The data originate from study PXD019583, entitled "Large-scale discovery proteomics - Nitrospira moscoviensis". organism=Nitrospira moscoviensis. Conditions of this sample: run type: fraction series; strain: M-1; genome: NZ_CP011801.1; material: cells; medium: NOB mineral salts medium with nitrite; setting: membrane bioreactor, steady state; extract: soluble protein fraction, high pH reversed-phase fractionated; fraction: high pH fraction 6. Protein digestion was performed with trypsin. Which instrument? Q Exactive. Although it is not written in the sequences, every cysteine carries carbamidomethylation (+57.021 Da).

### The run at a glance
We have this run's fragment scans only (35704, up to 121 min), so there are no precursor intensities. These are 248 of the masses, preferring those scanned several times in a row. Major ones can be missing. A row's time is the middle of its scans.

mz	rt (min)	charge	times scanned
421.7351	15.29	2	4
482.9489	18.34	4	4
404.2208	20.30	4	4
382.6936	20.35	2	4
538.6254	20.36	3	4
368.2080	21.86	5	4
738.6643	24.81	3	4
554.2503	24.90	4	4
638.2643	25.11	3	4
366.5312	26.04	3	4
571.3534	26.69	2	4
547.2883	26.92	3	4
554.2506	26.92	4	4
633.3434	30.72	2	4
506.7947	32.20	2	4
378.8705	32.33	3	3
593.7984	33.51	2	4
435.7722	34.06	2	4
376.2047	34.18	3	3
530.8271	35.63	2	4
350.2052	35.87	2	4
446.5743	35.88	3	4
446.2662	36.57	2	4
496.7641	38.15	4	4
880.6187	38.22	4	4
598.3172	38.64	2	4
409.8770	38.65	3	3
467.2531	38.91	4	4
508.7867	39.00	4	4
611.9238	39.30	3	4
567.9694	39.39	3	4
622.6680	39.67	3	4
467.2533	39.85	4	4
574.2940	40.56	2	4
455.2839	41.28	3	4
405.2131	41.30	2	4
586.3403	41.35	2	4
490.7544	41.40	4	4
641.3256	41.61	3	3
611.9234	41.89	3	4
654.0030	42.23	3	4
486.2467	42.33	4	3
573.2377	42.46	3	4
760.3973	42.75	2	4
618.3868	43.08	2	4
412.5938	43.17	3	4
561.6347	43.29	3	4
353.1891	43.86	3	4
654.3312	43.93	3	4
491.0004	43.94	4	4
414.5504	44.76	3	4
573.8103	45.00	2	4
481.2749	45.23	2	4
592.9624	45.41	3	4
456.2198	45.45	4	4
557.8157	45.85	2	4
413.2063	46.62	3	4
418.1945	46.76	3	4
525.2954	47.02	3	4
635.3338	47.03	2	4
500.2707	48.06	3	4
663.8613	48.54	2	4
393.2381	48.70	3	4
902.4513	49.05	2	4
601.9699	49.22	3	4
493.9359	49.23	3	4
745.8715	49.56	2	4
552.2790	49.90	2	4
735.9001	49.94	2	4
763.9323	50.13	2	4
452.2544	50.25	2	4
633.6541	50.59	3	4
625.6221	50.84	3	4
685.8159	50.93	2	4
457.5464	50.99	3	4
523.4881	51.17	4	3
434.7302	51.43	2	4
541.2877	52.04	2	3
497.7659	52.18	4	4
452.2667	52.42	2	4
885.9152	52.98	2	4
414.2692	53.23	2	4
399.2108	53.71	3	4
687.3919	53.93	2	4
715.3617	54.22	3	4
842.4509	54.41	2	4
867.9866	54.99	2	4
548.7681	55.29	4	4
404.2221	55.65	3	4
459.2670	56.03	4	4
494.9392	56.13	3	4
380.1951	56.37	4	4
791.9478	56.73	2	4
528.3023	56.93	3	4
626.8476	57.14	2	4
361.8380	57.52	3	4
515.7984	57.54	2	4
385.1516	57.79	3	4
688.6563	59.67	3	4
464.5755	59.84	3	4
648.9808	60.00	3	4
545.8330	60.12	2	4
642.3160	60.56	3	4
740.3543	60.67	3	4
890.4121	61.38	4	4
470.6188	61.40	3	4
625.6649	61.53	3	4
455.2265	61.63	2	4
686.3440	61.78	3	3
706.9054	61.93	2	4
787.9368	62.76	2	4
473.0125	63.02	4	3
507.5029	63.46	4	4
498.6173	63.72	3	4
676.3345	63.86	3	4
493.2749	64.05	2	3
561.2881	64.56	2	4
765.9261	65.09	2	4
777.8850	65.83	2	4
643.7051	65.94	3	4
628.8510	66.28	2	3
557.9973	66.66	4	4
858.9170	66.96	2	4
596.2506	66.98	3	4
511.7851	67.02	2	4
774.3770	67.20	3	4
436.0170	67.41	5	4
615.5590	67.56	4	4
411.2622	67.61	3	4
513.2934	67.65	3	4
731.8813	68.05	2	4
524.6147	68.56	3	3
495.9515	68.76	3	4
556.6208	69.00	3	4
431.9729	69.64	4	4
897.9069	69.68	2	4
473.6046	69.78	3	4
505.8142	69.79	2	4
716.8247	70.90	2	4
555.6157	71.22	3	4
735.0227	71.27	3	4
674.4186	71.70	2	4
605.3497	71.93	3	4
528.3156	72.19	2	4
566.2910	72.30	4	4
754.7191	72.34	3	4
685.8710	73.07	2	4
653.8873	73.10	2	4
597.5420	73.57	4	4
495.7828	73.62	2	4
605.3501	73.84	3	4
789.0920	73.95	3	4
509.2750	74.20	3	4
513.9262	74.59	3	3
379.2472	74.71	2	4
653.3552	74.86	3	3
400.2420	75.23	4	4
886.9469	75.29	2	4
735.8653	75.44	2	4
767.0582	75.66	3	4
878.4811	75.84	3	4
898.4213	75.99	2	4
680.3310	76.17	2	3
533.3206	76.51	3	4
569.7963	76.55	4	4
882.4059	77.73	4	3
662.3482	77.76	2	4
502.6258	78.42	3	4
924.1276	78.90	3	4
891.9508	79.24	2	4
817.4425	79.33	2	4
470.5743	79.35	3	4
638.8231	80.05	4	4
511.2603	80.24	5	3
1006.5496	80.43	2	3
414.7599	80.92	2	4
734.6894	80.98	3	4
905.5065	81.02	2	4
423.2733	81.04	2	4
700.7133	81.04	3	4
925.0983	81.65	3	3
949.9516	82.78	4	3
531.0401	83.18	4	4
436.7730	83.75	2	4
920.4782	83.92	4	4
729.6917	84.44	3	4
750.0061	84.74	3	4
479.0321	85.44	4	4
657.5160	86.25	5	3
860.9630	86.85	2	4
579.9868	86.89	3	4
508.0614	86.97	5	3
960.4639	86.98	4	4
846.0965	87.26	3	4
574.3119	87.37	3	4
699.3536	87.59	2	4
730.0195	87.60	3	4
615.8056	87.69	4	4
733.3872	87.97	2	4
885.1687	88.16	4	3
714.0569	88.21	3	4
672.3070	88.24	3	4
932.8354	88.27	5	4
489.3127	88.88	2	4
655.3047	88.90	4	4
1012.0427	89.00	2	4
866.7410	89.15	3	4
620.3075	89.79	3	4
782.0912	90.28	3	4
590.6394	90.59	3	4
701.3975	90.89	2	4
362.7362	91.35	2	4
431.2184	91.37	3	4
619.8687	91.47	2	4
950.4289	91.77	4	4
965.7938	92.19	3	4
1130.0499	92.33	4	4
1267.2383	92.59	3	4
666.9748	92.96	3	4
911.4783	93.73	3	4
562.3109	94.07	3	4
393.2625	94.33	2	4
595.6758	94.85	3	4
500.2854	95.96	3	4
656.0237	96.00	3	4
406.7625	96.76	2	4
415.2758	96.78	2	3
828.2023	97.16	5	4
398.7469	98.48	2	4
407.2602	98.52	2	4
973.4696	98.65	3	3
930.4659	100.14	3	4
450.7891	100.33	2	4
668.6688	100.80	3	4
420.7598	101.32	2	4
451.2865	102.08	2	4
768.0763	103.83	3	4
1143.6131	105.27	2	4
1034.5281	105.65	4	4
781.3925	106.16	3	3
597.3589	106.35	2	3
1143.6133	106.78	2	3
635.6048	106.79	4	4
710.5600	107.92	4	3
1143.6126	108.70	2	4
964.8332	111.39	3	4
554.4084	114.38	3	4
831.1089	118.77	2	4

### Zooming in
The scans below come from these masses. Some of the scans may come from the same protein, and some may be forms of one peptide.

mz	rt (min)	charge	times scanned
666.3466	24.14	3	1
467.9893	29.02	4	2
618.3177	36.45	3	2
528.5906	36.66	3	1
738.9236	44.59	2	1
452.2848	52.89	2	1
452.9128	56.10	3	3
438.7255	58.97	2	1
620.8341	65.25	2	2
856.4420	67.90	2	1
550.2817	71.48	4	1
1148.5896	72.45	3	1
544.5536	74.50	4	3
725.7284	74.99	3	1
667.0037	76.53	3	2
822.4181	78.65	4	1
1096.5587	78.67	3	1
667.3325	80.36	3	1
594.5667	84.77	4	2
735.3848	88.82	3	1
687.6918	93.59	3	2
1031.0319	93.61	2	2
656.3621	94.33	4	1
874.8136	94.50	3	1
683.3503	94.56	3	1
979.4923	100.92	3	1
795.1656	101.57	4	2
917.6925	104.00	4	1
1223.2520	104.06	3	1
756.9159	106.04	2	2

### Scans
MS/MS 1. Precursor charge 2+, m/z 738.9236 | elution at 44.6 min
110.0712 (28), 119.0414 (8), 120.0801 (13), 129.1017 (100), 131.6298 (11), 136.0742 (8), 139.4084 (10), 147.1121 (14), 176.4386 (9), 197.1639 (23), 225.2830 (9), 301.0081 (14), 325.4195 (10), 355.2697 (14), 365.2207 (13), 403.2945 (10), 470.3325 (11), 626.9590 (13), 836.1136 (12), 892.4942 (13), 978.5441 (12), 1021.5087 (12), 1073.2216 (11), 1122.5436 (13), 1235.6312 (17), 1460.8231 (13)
Fragment assignments:
147.11: y1
365.22: y3
892.49: y8
355.27: b3
129.10: y1-18
120.08: imm. F
Peptide call: KILTEIQTGQFAK
Probability correct: 0.90
From: Ketol-acid reductoisomerase (NADP(+)) (ilvC, A0A0K2G8M2)

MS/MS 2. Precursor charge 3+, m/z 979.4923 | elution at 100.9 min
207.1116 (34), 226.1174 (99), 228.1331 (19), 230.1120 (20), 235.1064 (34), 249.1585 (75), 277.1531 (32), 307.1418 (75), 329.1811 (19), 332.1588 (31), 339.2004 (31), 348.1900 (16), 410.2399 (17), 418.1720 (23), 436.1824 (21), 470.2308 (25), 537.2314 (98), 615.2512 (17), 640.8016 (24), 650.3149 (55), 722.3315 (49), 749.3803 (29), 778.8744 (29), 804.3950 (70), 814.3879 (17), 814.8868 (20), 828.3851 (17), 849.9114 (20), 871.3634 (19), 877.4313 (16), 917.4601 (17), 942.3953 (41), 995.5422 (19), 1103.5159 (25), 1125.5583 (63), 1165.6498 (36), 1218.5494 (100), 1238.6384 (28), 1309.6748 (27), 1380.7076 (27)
Fragment assignments:
307.14: y2
436.18: y3
537.23: y4
650.31: y5
749.38: y6
877.43: y7
1125.56: y9
1238.64: y10
1309.67: y11
1380.71: y12
917.46: y16^2
277.15: b2
348.19: b3
1103.52: b10
1218.55: b11
722.33: b13^2
778.87: b14^2
814.39: b15^2
849.91: b16^2
418.17: y3-18
249.16: a2
226.12: internal-PQ
228.13: internal-QV
230.11: internal-TQ
329.18: internal-TQV
339.20: internal-PQL
410.24: internal-PQLA
814.89: b15^2 13C
Peptide call: YIAGQAHSQFDPQLAALFTQVITECK
Probability correct: 0.99
From: Putative Response regulator with HD domain (NITMOv2_1447, A0A0K2GAG8)

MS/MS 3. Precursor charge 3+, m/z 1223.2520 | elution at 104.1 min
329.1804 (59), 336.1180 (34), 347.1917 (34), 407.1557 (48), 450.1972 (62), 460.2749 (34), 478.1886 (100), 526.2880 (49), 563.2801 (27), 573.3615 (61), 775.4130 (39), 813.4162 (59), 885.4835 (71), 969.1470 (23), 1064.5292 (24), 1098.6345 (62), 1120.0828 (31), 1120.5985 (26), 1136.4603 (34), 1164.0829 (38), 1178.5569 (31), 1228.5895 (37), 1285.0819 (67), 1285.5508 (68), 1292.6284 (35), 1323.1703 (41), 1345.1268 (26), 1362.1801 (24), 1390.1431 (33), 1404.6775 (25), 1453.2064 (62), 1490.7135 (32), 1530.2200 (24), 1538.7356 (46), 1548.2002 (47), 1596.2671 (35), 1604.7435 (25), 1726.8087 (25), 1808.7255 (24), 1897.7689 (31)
Fragment assignments:
347.19: y3
460.27: y4
573.36: y5
775.41: y7
1098.63: y10
885.48: y15^2
1120.08: y20^2
1292.63: y23^2
1404.68: y25^2
1453.21: y26^2
1538.74: y28^2
336.12: b3
407.16: b4
478.19: b5
1897.77: b19
1285.08: b24^2
1390.14: b26^2
329.18: y3-18
1530.22: y28-17^2
450.20: a5
526.29: internal-PLLSD
Peptide call: N[Deamidated]GYAAIGNPSHEESPAGEDTRDWLPLLSDLLEAK with an M+1 precursor
Probability correct: 0.90
From: Putative Response regulator with HD domain (NITMOv2_1447, A0A0K2GAG8)

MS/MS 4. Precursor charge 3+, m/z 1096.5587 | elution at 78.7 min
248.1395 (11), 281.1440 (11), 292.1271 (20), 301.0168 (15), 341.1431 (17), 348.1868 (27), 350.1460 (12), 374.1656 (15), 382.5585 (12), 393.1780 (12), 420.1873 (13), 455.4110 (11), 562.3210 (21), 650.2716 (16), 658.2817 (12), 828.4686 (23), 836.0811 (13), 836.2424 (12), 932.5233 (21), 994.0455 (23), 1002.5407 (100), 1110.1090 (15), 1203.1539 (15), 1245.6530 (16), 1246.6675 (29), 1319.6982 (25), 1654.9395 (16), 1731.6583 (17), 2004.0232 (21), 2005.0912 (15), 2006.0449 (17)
Fragment assignments:
348.19: y4
562.32: y6
932.52: y10
1654.94: y17
1002.54: y20^2
1245.65: y25^2
650.27: b6
994.05: y20-17^2
341.14: b4-18
292.13: internal-YQ
350.15: internal-PHD
374.17: internal-SGQT
420.19: internal-QFSG
Peptide call: AGETYQFSGQTIPHDALIGRPDGTLVTLSGGK with an M+1 precursor
Probability correct: 0.60
Alternative assignments: something else, 0.40
From: tRNA (adenine(58)-N(1))-methyltransferase TrmI (trmI, A0A0K2G779), if the peptide is right

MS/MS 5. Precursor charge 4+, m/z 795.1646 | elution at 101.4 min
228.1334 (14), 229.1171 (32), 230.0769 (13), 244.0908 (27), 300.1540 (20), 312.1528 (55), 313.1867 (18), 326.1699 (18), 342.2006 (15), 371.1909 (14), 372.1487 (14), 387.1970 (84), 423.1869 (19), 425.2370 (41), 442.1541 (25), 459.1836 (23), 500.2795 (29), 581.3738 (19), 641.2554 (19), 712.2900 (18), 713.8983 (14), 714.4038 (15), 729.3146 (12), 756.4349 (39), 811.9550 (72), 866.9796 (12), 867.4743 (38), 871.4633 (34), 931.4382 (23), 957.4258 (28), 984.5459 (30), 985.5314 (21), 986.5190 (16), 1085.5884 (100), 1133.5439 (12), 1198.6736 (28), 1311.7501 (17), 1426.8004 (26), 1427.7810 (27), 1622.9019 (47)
Fragment assignments:
387.20: y3
500.28: y4
756.43: y6
871.46: y7
984.55: y8
1085.59: y9
1198.67: y10
1311.75: y11
1426.80: y12
713.90: y12^2
1622.90: y14
811.96: y14^2
459.18: b5
729.31: b8
957.43: b10
866.98: y15-18^2
867.47: y15-17^2
442.15: b5-17
641.26: b7-17
712.29: b8-17
228.13: internal-LN
229.12: internal-LD
230.08: internal-DN
244.09: internal-NE
300.15: internal-ALD
312.15: internal-PVD
326.17: internal-LPD
342.20: internal-LDI
371.19: internal-AALD
372.15: internal-NEQ
425.24: internal-PVDL
714.40: y12^2 13C
Peptide call: SADNAQAALDILNEQPVDLITLDQKLPDR with an M+1 precursor
Probability correct: 0.90
From: Putative Response regulator with HD domain (NITMOv2_1447, A0A0K2GAG8)

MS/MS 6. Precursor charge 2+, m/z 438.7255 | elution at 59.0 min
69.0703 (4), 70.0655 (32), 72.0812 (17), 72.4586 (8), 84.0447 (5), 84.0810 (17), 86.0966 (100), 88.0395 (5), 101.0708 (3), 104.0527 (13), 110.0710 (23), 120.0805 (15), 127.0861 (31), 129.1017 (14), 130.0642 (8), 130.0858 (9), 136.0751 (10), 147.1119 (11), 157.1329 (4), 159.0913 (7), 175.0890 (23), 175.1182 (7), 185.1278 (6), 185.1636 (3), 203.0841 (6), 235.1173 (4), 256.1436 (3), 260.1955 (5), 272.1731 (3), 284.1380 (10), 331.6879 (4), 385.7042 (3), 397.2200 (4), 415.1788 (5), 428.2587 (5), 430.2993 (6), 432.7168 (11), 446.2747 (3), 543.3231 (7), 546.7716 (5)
Fragment assignments:
147.11: y1
260.20: y2
446.27: y3
543.32: y4
203.08: b2
129.10: y1-18
130.09: y1-17
175.09: a2
256.14: internal-PW-28
284.14: internal-PW
397.22: internal-PWL
415.18: internal-MPW
70.07: imm. P
84.08: imm. K-17
86.10: imm. L/I
104.05: imm. M
159.09: imm. W
Peptide call: AMMPWLK
Probability correct: 0.99
From: Ketol-acid reductoisomerase (NADP(+)) (ilvC, A0A0K2G8M2)

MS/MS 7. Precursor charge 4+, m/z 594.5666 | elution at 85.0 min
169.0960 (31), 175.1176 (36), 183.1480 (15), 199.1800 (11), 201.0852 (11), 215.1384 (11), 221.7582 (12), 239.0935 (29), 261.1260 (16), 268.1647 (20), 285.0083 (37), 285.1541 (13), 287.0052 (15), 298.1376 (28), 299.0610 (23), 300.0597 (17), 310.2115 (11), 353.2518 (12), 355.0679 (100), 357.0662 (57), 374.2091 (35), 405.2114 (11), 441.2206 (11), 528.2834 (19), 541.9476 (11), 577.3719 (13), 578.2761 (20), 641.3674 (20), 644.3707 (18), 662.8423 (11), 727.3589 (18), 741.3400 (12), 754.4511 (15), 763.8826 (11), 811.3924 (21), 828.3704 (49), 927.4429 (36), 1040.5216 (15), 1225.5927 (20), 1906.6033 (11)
Fragment assignments:
175.12: y1
441.22: y3
578.28: y4
741.34: y5
828.37: y6
927.44: y7
1040.52: y8
1225.59: y10
662.84: y11^2
727.36: y12^2
261.13: b2
374.21: b3
641.37: b6
754.45: b7
310.21: b3-64
577.37: b6-64
268.16: internal-PLG
285.15: internal-VGQ
298.14: internal-PAE
Peptide call: M[Oxidation]ILPLGLPAEVGQIVSYHHER
Probability correct: 0.99
From: Putative Response regulator with HD domain (NITMOv2_1447, A0A0K2GAG8)

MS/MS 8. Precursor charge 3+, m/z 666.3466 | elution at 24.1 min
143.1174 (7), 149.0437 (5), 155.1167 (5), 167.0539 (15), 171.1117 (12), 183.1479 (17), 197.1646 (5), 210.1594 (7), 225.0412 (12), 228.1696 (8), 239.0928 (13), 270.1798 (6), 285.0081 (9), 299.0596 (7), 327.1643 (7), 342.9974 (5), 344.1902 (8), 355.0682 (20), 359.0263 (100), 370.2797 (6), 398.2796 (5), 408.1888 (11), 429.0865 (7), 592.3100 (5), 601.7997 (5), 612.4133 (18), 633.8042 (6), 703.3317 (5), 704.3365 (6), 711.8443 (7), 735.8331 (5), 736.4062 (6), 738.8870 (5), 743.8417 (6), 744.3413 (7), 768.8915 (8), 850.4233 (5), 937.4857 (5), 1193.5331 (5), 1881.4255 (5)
Fragment assignments:
408.19: y3
592.31: y5
633.80: y12^2
743.84: y14^2
228.17: b2
398.28: b4
738.89: b15^2
344.19: y3-64
736.41: y7-64
601.80: y12-64^2
711.84: y14-64^2
210.16: b2-18
370.28: a4
744.34: y14^2 13C
Peptide call: KVAVIGYGSQGHAHALNM[Oxidation]K
Probability correct: 0.90
From: Ketol-acid reductoisomerase (NADP(+)) (ilvC, A0A0K2G8M2)

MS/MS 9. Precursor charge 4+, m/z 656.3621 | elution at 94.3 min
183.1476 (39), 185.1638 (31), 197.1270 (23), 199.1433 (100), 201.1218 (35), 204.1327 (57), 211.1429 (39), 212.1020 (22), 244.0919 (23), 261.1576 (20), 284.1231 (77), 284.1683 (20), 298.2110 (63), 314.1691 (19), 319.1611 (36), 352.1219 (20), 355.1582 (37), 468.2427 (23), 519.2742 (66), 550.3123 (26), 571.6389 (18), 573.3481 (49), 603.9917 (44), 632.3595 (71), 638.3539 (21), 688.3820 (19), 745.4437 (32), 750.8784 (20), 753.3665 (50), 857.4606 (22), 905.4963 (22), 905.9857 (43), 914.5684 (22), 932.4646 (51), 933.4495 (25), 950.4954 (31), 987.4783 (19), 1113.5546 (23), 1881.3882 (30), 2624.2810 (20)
Fragment assignments:
204.13: y2
319.16: y3
519.27: y5
632.36: y6
745.44: y7
688.38: y13^2
199.14: b2
298.21: b3
284.12: internal-PGE
314.17: internal-EAL
355.16: internal-PGEA
468.24: internal-PGEAL
Peptide call: VVVLPLTSHVDSLYPGEALITVDGK
Probability correct: 0.90
From: mRNA interferase (NITMOv2_3294, A0A0K2GGD1)

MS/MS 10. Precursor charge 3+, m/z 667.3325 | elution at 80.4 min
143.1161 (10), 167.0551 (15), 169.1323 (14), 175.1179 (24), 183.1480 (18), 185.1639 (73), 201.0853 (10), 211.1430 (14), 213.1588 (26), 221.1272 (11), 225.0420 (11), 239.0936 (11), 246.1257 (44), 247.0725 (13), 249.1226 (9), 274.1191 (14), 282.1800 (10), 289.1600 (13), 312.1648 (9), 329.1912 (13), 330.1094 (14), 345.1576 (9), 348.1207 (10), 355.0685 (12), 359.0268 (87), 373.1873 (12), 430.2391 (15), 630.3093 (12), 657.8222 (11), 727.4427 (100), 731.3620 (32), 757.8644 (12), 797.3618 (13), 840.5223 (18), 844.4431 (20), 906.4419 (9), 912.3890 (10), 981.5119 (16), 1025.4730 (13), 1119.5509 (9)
Fragment assignments:
175.12: y1
329.19: y3
430.24: y4
630.31: y6
731.36: y7
844.44: y8
981.51: y9
657.82: y12^2
757.86: y14^2
213.16: b2
373.19: b3
312.16: y3-17
185.16: a2
345.16: internal-CIA
Peptide call: IVCIAQ[Deamidated]AFDHLTAETPGR
Probability correct: 0.95
From: Putative Response regulator with HD domain (NITMOv2_1447, A0A0K2GAG8)

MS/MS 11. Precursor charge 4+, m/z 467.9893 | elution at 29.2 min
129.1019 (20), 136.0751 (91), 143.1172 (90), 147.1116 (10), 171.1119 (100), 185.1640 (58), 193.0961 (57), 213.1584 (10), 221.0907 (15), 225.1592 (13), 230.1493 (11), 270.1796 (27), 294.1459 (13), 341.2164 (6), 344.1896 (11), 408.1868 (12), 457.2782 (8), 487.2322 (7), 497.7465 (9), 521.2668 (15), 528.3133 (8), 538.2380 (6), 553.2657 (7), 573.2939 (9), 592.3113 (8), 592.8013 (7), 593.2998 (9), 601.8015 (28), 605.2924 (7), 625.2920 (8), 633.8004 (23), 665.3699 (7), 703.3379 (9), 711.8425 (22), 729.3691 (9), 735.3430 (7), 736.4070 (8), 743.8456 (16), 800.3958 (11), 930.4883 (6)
Against scan 8, this peptide measures about 128.09 Da lighter. Recurring here: scan 8's y3, y5, y12^2 and y14^2.
Fragment assignments:
147.11: y1
294.15: y2
408.19: y3
521.27: y4
592.31: y5
729.37: y6
800.40: y7
497.75: y9^2
605.29: y11^2
633.80: y12^2
743.85: y14^2
171.11: b2
270.18: b3
129.10: y1-18
230.15: y2-64
344.19: y3-64
528.31: y5-64
665.37: y6-64
736.41: y7-64
930.49: y9-64
553.27: y10-17^2
573.29: y11-64^2
601.80: y12-64^2
625.29: y12-17^2
711.84: y14-64^2
735.34: y14-17^2
143.12: a2
185.16: internal-VI-28
193.10: internal-GY-28
213.16: internal-VI
221.09: internal-GY
341.22: internal-AVIG
136.08: imm. Y
Peptide call: VAVIGYGSQGHAHALNM[Oxidation]K
Probability correct: 0.99
From: Ketol-acid reductoisomerase (NADP(+)) (ilvC, A0A0K2G8M2)

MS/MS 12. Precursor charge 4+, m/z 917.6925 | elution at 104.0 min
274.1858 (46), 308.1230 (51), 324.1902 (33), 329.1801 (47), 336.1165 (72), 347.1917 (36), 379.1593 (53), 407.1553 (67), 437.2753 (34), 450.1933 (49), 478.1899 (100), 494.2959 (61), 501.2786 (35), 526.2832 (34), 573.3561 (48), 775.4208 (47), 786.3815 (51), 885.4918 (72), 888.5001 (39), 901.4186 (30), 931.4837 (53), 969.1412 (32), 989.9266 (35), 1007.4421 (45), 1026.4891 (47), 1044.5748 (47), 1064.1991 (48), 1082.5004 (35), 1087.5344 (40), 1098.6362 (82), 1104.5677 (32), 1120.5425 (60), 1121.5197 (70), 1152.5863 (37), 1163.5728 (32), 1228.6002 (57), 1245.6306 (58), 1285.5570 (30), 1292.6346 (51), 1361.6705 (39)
Fragment assignments:
347.19: y3
573.36: y5
775.42: y7
888.50: y8
1098.64: y10
885.49: y15^2
1292.63: y23^2
969.14: y26^3
1087.53: y30^3
336.12: b3
407.16: b4
478.19: b5
329.18: y3-18
308.12: a3
379.16: a4
450.19: a5
526.28: internal-PLLSD
Peptide call: N[Deamidated]GYAAIGNPSHEESPAGEDTRDWLPLLSDLLEAK with an M+1 precursor
Probability correct: 0.90
From: Putative Response regulator with HD domain (NITMOv2_1447, A0A0K2GAG8)

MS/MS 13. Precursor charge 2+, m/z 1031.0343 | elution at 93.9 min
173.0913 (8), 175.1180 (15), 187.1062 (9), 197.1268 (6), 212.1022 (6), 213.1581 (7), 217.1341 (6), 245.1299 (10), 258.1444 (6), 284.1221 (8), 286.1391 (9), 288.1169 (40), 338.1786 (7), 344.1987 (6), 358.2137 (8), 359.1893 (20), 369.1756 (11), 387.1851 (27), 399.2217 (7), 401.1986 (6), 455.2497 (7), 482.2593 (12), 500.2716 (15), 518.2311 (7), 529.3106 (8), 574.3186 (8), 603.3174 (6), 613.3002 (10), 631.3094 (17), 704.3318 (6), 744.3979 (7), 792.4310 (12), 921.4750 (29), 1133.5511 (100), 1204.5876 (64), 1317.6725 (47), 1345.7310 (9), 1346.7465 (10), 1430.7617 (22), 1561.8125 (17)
Fragment assignments:
175.12: y1
338.18: y2
792.43: y7
921.48: y8
1133.55: y10
1204.59: y11
1317.67: y12
1430.76: y13
173.09: b2
288.12: b3
387.19: b4
500.27: b5
631.31: b6
744.40: b7
369.18: b4-18
482.26: b5-18
613.30: b6-18
359.19: a4
603.32: a6
213.16: internal-VI
217.13: internal-IM-28
245.13: internal-IM
284.12: internal-APD
286.14: internal-ADV
344.20: internal-VIM
358.21: internal-IMI
399.22: internal-ADVI
Peptide call: TADVIMILAPDEAQAAIYR
Probability correct: 0.99
From: Ketol-acid reductoisomerase (NADP(+)) (ilvC, A0A0K2G8M2)

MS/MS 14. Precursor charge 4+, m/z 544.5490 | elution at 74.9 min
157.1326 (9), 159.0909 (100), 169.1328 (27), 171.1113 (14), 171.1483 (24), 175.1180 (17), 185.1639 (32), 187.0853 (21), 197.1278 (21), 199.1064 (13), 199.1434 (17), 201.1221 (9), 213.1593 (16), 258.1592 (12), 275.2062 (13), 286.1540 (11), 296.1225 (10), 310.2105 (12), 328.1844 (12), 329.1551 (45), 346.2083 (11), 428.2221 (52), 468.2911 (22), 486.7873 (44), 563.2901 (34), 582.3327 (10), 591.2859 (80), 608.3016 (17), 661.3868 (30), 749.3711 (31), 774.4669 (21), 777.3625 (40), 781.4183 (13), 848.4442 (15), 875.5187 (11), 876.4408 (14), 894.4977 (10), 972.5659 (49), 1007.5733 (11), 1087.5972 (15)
Fragment assignments:
275.21: y2
661.39: y6
774.47: y7
875.52: y8
972.57: y9
486.79: y9^2
1087.60: y10
329.16: b3
428.22: b4
591.29: b5
777.36: b6
876.44: b7
563.29: a5
749.37: a6
171.11: internal-IG
171.15: internal-VV-28
185.16: internal-VL-28
199.11: internal-PT
199.14: internal-VV
213.16: internal-VL
258.16: internal-WV-28
286.15: internal-WV
328.18: internal-VLD
159.09: imm. W
Peptide call: RGDVYWVVLDPTIGSEIKK
Probability correct: 0.99
From: mRNA interferase (NITMOv2_3294, A0A0K2GGD1)

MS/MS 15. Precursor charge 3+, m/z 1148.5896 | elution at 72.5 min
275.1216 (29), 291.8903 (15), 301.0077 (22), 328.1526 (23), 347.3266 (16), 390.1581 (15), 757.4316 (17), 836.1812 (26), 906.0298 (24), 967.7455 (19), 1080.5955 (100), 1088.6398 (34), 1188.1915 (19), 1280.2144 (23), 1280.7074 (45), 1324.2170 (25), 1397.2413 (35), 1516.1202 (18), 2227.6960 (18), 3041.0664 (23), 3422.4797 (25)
Fragment assignments:
1088.64: y11
757.43: y15^2
906.03: y18^2
1080.60: y21^2
1280.21: y25^2
1397.24: y27^2
1280.71: y25^2 13C
Peptide call: AGETYQFSGQTIPHDALIGRPDGTLVTLSGGKR with an M+1 precursor
Probability correct: 0.55
Alternative assignments: something else, 0.45
From: tRNA (adenine(58)-N(1))-methyltransferase TrmI (trmI, A0A0K2G779), if the peptide is right

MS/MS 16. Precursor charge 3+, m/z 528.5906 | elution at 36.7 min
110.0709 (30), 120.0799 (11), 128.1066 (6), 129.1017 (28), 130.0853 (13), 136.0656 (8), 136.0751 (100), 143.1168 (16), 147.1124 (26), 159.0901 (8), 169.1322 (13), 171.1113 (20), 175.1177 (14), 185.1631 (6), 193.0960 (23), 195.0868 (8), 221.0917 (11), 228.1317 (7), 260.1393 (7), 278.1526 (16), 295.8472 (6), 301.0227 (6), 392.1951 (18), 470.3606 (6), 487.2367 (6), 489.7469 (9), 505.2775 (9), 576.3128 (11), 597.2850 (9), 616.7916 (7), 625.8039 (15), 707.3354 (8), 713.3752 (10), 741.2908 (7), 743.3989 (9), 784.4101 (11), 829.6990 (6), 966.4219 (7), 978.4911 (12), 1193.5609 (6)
Fragment assignments:
147.11: y1
278.15: y2
392.20: y3
505.28: y4
576.31: y5
713.38: y6
784.41: y7
978.49: y9
489.75: y9^2
625.80: y12^2
707.34: y13^2
171.11: b2
129.10: y1-18
130.09: y1-17
260.14: y2-18
616.79: y12-18^2
143.12: a2
193.10: internal-GY-28
195.09: internal-GH
221.09: internal-GY
228.13: internal-LN
110.07: imm. H
136.08: imm. Y
Peptide call: IGYGSQGHAHALNMK
Probability correct: 0.90
From: Ketol-acid reductoisomerase (NADP(+)) (ilvC, A0A0K2G8M2)

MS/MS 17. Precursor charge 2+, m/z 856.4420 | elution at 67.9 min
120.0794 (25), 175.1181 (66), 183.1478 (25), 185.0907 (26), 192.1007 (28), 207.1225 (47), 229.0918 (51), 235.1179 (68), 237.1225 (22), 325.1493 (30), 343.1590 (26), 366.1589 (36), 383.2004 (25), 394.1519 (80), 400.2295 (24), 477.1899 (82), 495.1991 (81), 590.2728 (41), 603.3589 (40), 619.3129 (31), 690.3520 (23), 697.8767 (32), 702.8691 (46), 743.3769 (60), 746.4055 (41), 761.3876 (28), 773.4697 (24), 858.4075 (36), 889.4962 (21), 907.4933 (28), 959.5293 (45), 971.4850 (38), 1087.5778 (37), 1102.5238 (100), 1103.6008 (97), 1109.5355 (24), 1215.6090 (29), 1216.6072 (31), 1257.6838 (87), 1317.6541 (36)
Fragment assignments:
175.12: y1
603.36: y5
773.47: y7
959.53: y9
1087.58: y10
1257.68: y12
697.88: y13^2
746.41: y14^2
1109.54: b11
120.08: imm. F
Peptide call: GYPHGLQGEGIPFLAR
Probability correct: 0.99
From: Putative Response regulator with HD domain (NITMOv2_1447, A0A0K2GAG8)

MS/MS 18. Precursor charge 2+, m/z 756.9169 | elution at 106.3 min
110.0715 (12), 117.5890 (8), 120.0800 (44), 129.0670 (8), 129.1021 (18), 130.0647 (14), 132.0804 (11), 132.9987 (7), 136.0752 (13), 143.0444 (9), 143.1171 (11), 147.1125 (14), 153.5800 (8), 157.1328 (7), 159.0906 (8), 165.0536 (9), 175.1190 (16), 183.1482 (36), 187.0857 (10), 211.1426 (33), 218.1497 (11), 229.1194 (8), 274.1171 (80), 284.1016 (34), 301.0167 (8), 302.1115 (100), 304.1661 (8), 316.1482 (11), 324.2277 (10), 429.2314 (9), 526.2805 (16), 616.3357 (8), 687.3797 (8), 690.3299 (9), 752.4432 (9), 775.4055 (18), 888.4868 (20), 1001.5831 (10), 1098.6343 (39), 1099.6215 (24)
Fragment assignments:
147.11: y1
218.15: y2
775.41: y7
888.49: y8
1001.58: y9
1098.63: y10
302.11: b2
129.10: y1-18
284.10: b2-18
274.12: a2
183.15: internal-LP-28
211.14: internal-LP
229.12: internal-DL
316.15: internal-LSD
324.23: internal-LPL
429.23: internal-LLSD
526.28: internal-PLLSD
159.09: imm. W
Peptide call: DWLPLLSDLLEAK
Probability correct: 0.99
From: Putative Response regulator with HD domain (NITMOv2_1447, A0A0K2GAG8)

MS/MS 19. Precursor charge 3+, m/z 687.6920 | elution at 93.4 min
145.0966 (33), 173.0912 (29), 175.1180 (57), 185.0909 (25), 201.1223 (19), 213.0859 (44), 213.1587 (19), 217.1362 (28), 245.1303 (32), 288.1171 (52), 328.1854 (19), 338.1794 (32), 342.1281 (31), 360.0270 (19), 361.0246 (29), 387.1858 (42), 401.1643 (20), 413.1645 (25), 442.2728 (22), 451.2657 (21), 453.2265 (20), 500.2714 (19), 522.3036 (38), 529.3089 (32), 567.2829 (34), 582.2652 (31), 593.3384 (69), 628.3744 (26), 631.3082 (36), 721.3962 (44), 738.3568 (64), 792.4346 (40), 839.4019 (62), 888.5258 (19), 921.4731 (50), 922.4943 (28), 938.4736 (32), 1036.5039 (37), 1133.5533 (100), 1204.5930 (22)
The same neutral mass as scan 13, at another charge and at about the same time. The peaks in common include that scan's b5, b6, y1, y2, y7, y8, y10 and y11.
Fragment assignments:
175.12: y1
338.18: y2
451.27: y3
522.30: y4
593.34: y5
721.40: y6
792.43: y7
921.47: y8
1036.50: y9
1133.55: y10
567.28: y10^2
1204.59: y11
173.09: b2
288.12: b3
387.19: b4
500.27: b5
631.31: b6
145.10: a2
185.09: internal-PD-28
213.09: internal-PD
213.16: internal-VI
217.14: internal-IM-28
245.13: internal-IM
328.19: internal-DVI
342.13: internal-PDE
413.16: internal-APDE
Peptide call: TADVIMILAPDEAQAAIYR
Probability correct: 0.99
From: Ketol-acid reductoisomerase (NADP(+)) (ilvC, A0A0K2G8M2)

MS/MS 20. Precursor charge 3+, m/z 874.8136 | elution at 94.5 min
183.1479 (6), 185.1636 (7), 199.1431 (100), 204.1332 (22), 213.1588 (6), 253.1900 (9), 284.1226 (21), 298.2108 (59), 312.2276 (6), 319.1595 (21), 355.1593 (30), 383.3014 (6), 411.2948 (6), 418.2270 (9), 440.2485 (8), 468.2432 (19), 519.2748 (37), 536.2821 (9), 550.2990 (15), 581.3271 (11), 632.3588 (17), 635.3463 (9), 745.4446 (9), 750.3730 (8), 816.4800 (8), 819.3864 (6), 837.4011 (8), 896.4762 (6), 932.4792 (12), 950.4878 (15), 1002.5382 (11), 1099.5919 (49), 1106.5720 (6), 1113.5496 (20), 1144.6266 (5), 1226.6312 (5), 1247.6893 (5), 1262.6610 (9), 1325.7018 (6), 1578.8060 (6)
Same neutral mass as scan 9, at another charge and at about the same time. Shared peaks include scan 9's b2, b3, y2, y3, y5, y6 and y7.
Fragment assignments:
204.13: y2
319.16: y3
418.23: y4
519.27: y5
632.36: y6
745.44: y7
816.48: y8
1002.54: y10
1099.59: y11
550.30: y11^2
1262.66: y12
1106.57: y21^2
199.14: b2
298.21: b3
411.29: b4
1247.69: b12
383.30: a4
185.16: internal-VL-28
213.16: internal-VL
284.12: internal-PGE
312.23: internal-VVL
355.16: internal-PGEA
468.24: internal-PGEAL
536.28: internal-PLTSH
581.33: internal-PGEALI
635.35: internal-PLTSHV
Peptide call: VVVLPLTSHVDSLYPGEALITVDGK
Probability correct: 0.99
From: mRNA interferase (NITMOv2_3294, A0A0K2GGD1)

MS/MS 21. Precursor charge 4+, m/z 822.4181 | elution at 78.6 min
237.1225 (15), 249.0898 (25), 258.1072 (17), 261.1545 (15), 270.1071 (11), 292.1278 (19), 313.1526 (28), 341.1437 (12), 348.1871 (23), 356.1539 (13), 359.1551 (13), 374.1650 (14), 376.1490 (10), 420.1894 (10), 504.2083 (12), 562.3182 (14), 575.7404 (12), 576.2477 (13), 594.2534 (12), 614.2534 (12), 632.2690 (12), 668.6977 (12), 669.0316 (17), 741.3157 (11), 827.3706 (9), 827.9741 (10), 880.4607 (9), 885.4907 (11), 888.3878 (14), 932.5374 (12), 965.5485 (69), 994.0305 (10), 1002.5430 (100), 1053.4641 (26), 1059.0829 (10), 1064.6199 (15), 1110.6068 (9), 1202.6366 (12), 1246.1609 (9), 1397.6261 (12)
Fragment assignments:
261.15: y3
348.19: y4
562.32: y6
932.54: y10
827.97: y17^2
885.49: y18^2
1002.54: y20^2
668.70: y20^3
1059.08: y21^2
258.11: b3
359.16: b4
994.03: y20-17^2
341.14: b4-18
504.21: b5-18
632.27: b6-18
270.11: internal-PDG
292.13: internal-YQ
374.17: internal-SGQT
420.19: internal-QFSG
669.03: y20^3 13C
Peptide call: AGETYQFSGQTIPHDALIGRPDGTLVTLSGGK
Probability correct: 0.90
From: tRNA (adenine(58)-N(1))-methyltransferase TrmI (trmI, A0A0K2G779)

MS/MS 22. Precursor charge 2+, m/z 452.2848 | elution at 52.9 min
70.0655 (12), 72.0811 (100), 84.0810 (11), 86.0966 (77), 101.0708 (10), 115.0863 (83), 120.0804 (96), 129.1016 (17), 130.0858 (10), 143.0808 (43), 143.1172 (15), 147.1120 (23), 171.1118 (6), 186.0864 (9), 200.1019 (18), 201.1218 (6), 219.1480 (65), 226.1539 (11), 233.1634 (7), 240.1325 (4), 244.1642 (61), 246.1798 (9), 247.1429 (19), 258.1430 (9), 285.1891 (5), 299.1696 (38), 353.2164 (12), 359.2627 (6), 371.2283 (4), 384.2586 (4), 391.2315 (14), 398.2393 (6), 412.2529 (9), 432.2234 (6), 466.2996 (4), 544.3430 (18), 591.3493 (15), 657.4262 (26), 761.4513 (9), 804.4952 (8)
Fragment assignments:
147.11: y1
246.18: y2
359.26: y3
244.16: y4^2
544.34: y5
657.43: y6
804.50: y7
247.14: b2
129.10: y1-18
130.09: y1-17
219.15: a2
143.12: internal-LG-28
171.11: internal-LG
186.09: internal-GQ
299.17: internal-LGQ
398.24: internal-GQLV
412.25: internal-LGQL
72.08: imm. V
84.08: imm. K-17
86.10: imm. L/I
101.07: imm. Q
120.08: imm. F
Peptide call: VFLGQLVK
Probability correct: 0.99
From: ATP synthase subunit delta (atpH, A0A0K2G789)
Looks chimeric with: AAGLSLFPK [z=2] - b2 143.08, b3 200.10, y3 391.23, y5 591.35, y7 761.45

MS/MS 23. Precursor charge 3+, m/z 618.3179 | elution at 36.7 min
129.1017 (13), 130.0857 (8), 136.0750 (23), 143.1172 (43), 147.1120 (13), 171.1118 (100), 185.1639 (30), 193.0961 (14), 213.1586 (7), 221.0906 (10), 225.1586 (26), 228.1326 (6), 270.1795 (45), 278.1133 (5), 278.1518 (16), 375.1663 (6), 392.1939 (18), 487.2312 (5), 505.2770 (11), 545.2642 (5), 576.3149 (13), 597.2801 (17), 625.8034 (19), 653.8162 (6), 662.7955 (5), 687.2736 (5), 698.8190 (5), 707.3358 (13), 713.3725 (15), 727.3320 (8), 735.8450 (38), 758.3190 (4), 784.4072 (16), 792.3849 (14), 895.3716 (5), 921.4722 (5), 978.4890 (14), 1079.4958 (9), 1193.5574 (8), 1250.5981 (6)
Relative to scan 11, the neutral mass is about 16.00 Da lighter. Shared peaks include that scan's b2, b3 and y1. Shifted by that mass: scan 11's y2 to 278.15, y3 to 392.19, y4 to 505.28, y5 to 576.31, y6 to 713.37.
Fragment assignments:
147.11: y1
278.15: y2
392.19: y3
505.28: y4
576.31: y5
713.37: y6
784.41: y7
921.47: y8
978.49: y9
1250.60: y12
625.80: y12^2
707.34: y13^2
735.85: y14^2
792.38: y15^2
171.11: b2
270.18: b3
129.10: y1-18
130.09: y1-17
375.17: y3-17
545.26: y10-17^2
698.82: y13-17^2
727.33: y14-17^2
143.12: a2
185.16: internal-VI-28
193.10: internal-GY-28
213.16: internal-VI
221.09: internal-GY
228.13: internal-LN
278.11: internal-GYG
136.08: imm. Y
Peptide call: VAVIGYGSQGHAHALNMK
Probability correct: 0.99
From: Ketol-acid reductoisomerase (NADP(+)) (ilvC, A0A0K2G8M2)

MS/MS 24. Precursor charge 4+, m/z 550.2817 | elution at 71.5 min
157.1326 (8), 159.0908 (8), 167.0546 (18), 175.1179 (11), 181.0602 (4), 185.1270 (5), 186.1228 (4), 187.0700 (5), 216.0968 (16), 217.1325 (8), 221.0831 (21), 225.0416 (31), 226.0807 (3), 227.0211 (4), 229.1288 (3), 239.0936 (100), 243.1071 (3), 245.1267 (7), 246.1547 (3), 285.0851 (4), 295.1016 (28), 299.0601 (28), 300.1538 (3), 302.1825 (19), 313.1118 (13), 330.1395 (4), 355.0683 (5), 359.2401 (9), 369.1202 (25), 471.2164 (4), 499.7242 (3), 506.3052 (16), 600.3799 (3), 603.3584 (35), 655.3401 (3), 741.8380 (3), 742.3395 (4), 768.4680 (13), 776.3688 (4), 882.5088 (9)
Fragment assignments:
175.12: y1
246.15: y2
359.24: y3
506.31: y4
603.36: y5
302.18: y5^2
471.22: b8^2
499.72: b9^2
741.84: b14^2
229.13: y2-17
300.15: internal-EGI
159.09: imm. W
742.34: b14^2 13C
Peptide call: WDGKGYPHGLQGEGIPFLAR
Probability correct: 0.90
From: Putative Response regulator with HD domain (NITMOv2_1447, A0A0K2GAG8)

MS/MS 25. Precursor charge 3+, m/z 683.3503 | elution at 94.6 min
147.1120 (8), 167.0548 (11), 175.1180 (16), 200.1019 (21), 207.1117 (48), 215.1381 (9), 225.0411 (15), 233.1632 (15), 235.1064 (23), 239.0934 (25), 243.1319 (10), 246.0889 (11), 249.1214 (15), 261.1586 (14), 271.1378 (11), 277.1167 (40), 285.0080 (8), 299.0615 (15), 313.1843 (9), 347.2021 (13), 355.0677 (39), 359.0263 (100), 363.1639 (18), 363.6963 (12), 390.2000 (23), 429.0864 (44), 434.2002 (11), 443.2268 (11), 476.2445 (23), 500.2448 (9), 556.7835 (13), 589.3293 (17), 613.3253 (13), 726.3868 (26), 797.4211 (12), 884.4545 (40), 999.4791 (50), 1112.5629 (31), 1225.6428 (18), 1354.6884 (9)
Fragment assignments:
175.12: y1
347.20: y3
476.24: y4
589.33: y5
726.39: y6
363.70: y6^2
797.42: y7
884.45: y8
999.48: y9
500.24: y9^2
1112.56: y10
556.78: y10^2
1225.64: y11
613.33: y11^2
1354.69: y12
235.11: b2
363.16: b3
434.20: b4
207.11: a2
200.10: internal-AQ
215.14: internal-EL-28
233.16: internal-LF-28
243.13: internal-EL
249.12: internal-FE-28
261.16: internal-LF
271.14: internal-AQA
277.12: internal-FE
313.18: internal-QAL
390.20: internal-LFE
Peptide call: YAQALFELLDSAHIEATR
Probability correct: 0.99
From: ATP synthase subunit delta (atpH, A0A0K2G789)

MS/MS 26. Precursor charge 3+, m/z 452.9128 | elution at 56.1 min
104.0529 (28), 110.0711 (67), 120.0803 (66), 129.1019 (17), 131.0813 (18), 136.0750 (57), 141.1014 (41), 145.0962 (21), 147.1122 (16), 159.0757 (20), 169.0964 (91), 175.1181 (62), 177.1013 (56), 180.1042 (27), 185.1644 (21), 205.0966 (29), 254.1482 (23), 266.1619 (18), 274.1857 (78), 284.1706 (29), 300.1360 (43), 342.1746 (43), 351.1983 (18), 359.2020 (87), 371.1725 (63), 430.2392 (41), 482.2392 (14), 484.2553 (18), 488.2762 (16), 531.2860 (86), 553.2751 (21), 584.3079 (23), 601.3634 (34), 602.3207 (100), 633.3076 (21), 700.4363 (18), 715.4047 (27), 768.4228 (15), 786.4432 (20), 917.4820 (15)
Fragment assignments:
175.12: y1
359.20: y3
180.10: y3^2
430.24: y4
531.29: y5
602.32: y6
715.40: y7
786.44: y8
917.48: y9
159.08: b2
342.17: y3-17
584.31: y6-18
254.15: b3-18
351.20: b4-18
553.28: b6-18
131.08: a2
141.10: internal-PA-28
169.10: internal-PA
300.14: internal-PAM
371.17: internal-PAMA
484.26: internal-PAMAI
104.05: imm. M
Peptide call: ASLPAMAIATAPSR
Probability correct: 0.99
From: Putative Response regulator with HD domain (NITMOv2_1447, A0A0K2GAG8)

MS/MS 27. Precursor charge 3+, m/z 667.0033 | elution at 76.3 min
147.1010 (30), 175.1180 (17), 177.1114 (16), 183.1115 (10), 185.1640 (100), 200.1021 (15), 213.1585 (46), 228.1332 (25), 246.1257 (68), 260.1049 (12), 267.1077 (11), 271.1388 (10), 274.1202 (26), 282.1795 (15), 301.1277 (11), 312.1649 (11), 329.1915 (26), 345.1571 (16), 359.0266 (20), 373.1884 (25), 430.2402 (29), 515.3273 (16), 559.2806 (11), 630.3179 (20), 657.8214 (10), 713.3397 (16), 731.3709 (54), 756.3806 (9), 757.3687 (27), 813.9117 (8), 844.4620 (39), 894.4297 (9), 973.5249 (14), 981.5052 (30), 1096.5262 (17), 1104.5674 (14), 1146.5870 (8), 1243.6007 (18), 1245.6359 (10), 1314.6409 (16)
Against scan 10, the neutral mass is about 0.99 Da lighter. Shared peaks include scan 10's b3, y1, y3, y4, y6, y7, y9 and y12^2. Moved by the same mass, divided by the ion's charge: scan 10's y14^2 to 757.37.
Fragment assignments:
175.12: y1
329.19: y3
430.24: y4
559.28: y5
630.32: y6
731.37: y7
981.51: y9
1096.53: y10
1243.60: y11
1314.64: y12
657.82: y12^2
757.37: y14^2
813.91: y15^2
213.16: b2
373.19: b3
312.16: y3-17
271.14: y5-18^2
713.34: y13-17^2
185.16: a2
200.10: internal-AQ
246.13: internal-CI-28
260.10: internal-VC
274.12: internal-CI
345.16: internal-CIA
Peptide call: IVCIAQAFDHLTAETPGR
Probability correct: 0.99
From: Putative Response regulator with HD domain (NITMOv2_1447, A0A0K2GAG8)

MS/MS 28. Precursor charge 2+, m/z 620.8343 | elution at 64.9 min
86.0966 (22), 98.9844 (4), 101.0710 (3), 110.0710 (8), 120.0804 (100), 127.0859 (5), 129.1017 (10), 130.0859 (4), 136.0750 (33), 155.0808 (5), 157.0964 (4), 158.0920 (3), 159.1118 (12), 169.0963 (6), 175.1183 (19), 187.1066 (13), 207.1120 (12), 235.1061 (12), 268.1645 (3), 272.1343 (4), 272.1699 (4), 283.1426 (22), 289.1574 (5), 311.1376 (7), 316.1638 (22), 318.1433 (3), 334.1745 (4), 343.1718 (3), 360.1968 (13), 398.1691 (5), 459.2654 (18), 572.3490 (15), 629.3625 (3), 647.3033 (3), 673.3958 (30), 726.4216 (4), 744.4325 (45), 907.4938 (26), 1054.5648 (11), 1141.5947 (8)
Fragment assignments:
175.12: y1
289.16: y2
360.20: y3
459.27: y4
572.35: y5
673.40: y6
744.43: y7
907.49: y8
1054.56: y9
1141.59: y10
187.11: b2
334.17: b3
158.09: y1-17
272.13: y2-17
343.17: y3-17
726.42: y7-18
169.10: b2-18
316.16: b3-18
159.11: a2
207.11: internal-SF-28
235.11: internal-SF
283.14: internal-FY-28
311.14: internal-FY
398.17: internal-SFY
86.10: imm. L/I
120.08: imm. F
136.08: imm. Y
Peptide call: VSFYATLVANR
Probability correct: 0.99
From: Putative Response regulator with HD domain (NITMOv2_1447, A0A0K2GAG8)

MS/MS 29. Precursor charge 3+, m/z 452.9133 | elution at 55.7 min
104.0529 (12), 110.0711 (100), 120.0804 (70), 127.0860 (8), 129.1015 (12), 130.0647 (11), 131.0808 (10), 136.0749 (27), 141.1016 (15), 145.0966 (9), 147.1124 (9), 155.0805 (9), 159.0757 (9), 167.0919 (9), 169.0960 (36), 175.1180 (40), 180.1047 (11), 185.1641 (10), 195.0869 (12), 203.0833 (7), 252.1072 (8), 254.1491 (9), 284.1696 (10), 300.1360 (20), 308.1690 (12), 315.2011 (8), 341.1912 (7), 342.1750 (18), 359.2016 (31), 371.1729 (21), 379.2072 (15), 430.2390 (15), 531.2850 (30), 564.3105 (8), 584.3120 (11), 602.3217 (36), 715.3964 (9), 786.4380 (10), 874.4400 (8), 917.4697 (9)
Same precursor as scan 26 and at about the same time. The peaks in common include that scan's y1, y3, y3^2, y4, y5, y6, y7 and y8.
Fragment assignments:
175.12: y1
359.20: y3
180.10: y3^2
430.24: y4
531.29: y5
602.32: y6
715.40: y7
786.44: y8
159.08: b2
341.19: y3-18
342.18: y3-17
584.31: y6-18
254.15: b3-18
131.08: a2
300.14: internal-PAM
371.17: internal-PAMA
104.05: imm. M
Peptide call: ASLPAMAIATAPSR
Probability correct: 0.99
From: Putative Response regulator with HD domain (NITMOv2_1447, A0A0K2GAG8)
Looks chimeric with: HGLAIGHGHGPTDHFYFLER [z=5] - b2 195.09, b3 308.17, b4 379.21, y4 564.31, y6 874.44

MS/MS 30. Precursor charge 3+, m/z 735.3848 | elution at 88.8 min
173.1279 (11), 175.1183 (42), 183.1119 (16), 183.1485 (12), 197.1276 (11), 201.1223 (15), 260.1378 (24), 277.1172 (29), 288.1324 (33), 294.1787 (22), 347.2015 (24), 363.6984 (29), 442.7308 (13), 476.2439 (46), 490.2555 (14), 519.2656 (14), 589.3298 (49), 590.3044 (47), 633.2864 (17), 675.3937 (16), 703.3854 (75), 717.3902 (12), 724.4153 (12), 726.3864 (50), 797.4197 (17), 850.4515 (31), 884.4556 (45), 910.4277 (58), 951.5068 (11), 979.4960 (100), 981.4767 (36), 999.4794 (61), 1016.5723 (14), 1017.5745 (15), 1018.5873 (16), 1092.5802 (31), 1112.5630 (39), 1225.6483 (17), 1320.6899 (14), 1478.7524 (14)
Compared with scan 25, the neutral mass is about 156.10 Da heavier. Shared peaks include that scan's y5, y6, y6^2, y7, y8, y9, y10 and y11. Moved by the same mass: that scan's b3 to 519.27 (b4 here), b4 to 590.30 (b5 here).
Fragment assignments:
175.12: y1
347.20: y3
476.24: y4
589.33: y5
726.39: y6
363.70: y6^2
797.42: y7
884.46: y8
442.73: y8^2
999.48: y9
1112.56: y10
1225.65: y11
519.27: b4
260.14: b4^2
590.30: b5
703.39: b6
850.45: b7
979.50: b8
490.26: b8^2
1092.58: b9
1320.69: b11
1478.75: b13
981.48: y9-18
675.39: a6
951.51: a8
277.12: internal-FE
Peptide call: RYAQALFELLDSAHIEATR
Probability correct: 0.99
From: ATP synthase subunit delta (atpH, A0A0K2G789)

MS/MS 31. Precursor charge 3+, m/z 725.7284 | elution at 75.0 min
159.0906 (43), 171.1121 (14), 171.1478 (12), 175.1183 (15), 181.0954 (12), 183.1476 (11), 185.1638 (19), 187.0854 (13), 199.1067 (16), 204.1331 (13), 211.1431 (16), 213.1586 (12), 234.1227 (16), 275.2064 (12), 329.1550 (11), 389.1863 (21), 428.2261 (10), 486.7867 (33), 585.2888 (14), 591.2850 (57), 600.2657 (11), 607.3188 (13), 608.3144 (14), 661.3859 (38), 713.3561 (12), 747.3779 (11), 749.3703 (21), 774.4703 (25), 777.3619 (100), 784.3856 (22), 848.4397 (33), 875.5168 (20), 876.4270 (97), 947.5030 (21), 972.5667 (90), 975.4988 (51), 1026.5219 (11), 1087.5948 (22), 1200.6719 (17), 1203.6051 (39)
The same neutral mass as scan 14, at another charge and at about the same time. The peaks in common include that scan's b7, y2, y6, y7, y8, y9, y9^2 and y10.
Fragment assignments:
275.21: y2
661.39: y6
774.47: y7
875.52: y8
972.57: y9
486.79: y9^2
1087.59: y10
1200.67: y11
329.16: b3
428.23: b4
591.29: b5
777.36: b6
389.19: b6^2
876.43: b7
975.50: b8
1203.61: b10
749.37: a6
848.44: a7
947.50: a8
171.11: internal-IG
181.10: internal-PT-18
185.16: internal-VL-28
199.11: internal-PT
213.16: internal-VL
585.29: internal-PTIGSE
159.09: imm. W
Peptide call: RGDVYWVVLDPTIGSEIKK
Probability correct: 0.99
From: mRNA interferase (NITMOv2_3294, A0A0K2GGD1)

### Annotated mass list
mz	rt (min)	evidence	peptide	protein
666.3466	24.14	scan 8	KVAVIGYGSQGHAHALNM[Oxidation]K	ilvC
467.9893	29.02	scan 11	VAVIGYGSQGHAHALNM[Oxidation]K	ilvC
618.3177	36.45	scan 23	VAVIGYGSQGHAHALNMK	ilvC
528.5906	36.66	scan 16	IGYGSQGHAHALNMK	ilvC
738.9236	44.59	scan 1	KILTEIQTGQFAK	ilvC
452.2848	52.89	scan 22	VFLGQLVK	atpH
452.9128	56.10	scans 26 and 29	ASLPAMAIATAPSR	Putative Response regulator with HD domain (A0A0K2GAG8)
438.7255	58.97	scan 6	AMMPWLK	ilvC
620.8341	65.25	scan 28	VSFYATLVANR	Putative Response regulator with HD domain (A0A0K2GAG8)
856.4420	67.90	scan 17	GYPHGLQGEGIPFLAR	Putative Response regulator with HD domain (A0A0K2GAG8)
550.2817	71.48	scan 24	WDGKGYPHGLQGEGIPFLAR	Putative Response regulator with HD domain (A0A0K2GAG8)
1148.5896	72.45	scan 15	AGETYQFSGQTIPHDALIGRPDGTLVTLSGGKR with an M+1 precursor (uncertain)	trmI, if the peptide is right
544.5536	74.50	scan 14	RGDVYWVVLDPTIGSEIKK	mRNA interferase (A0A0K2GGD1)
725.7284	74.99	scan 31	RGDVYWVVLDPTIGSEIKK	mRNA interferase (A0A0K2GGD1)
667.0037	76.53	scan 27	IVCIAQAFDHLTAETPGR	Putative Response regulator with HD domain (A0A0K2GAG8)
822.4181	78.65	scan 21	AGETYQFSGQTIPHDALIGRPDGTLVTLSGGK	trmI
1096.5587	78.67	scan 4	AGETYQFSGQTIPHDALIGRPDGTLVTLSGGK with an M+1 precursor (uncertain)	trmI, if the peptide is right
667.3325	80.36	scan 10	IVCIAQ[Deamidated]AFDHLTAETPGR	Putative Response regulator with HD domain (A0A0K2GAG8)
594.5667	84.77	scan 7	M[Oxidation]ILPLGLPAEVGQIVSYHHER	Putative Response regulator with HD domain (A0A0K2GAG8)
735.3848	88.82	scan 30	RYAQALFELLDSAHIEATR	atpH
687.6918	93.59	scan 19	TADVIMILAPDEAQAAIYR	ilvC
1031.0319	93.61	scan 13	TADVIMILAPDEAQAAIYR	ilvC
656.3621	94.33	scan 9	VVVLPLTSHVDSLYPGEALITVDGK	mRNA interferase (A0A0K2GGD1)
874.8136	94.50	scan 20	VVVLPLTSHVDSLYPGEALITVDGK	mRNA interferase (A0A0K2GGD1)
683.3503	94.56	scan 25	YAQALFELLDSAHIEATR	atpH
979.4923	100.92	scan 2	YIAGQAHSQFDPQLAALFTQVITECK	Putative Response regulator with HD domain (A0A0K2GAG8)
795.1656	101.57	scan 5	SADNAQAALDILNEQPVDLITLDQKLPDR with an M+1 precursor	Putative Response regulator with HD domain (A0A0K2GAG8)
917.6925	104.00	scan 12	N[Deamidated]GYAAIGNPSHEESPAGEDTRDWLPLLSDLLEAK with an M+1 precursor	Putative Response regulator with HD domain (A0A0K2GAG8)
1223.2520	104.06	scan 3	N[Deamidated]GYAAIGNPSHEESPAGEDTRDWLPLLSDLLEAK with an M+1 precursor	Putative Response regulator with HD domain (A0A0K2GAG8)
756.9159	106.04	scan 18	DWLPLLSDLLEAK	Putative Response regulator with HD domain (A0A0K2GAG8)

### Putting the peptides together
- Scans 1, 6, 8, 11, 13, 16, 19 and 23: 6 peptides of Ketol-acid reductoisomerase (NADP(+)) (ilvC, A0A0K2G8M2). These scans cover residues 18-36, 71-89, 275-287 and 321-327 of its 337 residues.
- Scans 2, 3, 5, 7, 10, 12, 17, 18, 24, 26, 27, 28 and 29: 10 peptides of Putative Response regulator with HD domain (NITMOv2_1447, A0A0K2GAG8). These scans cover residues 38-66, 160-193, 204-214, 268-326 and 337-376 of its 380 residues.
- Scans 9, 14, 20 and 31: 2 peptides of mRNA interferase (NITMOv2_3294, A0A0K2GGD1). These scans cover residues 7-25 and 44-68 of its 112 residues.
- Scans 22, 25 and 30: 3 peptides of ATP synthase subunit delta (atpH, A0A0K2G789). These scans cover residues 28-46 and 95-102 of its 198 residues.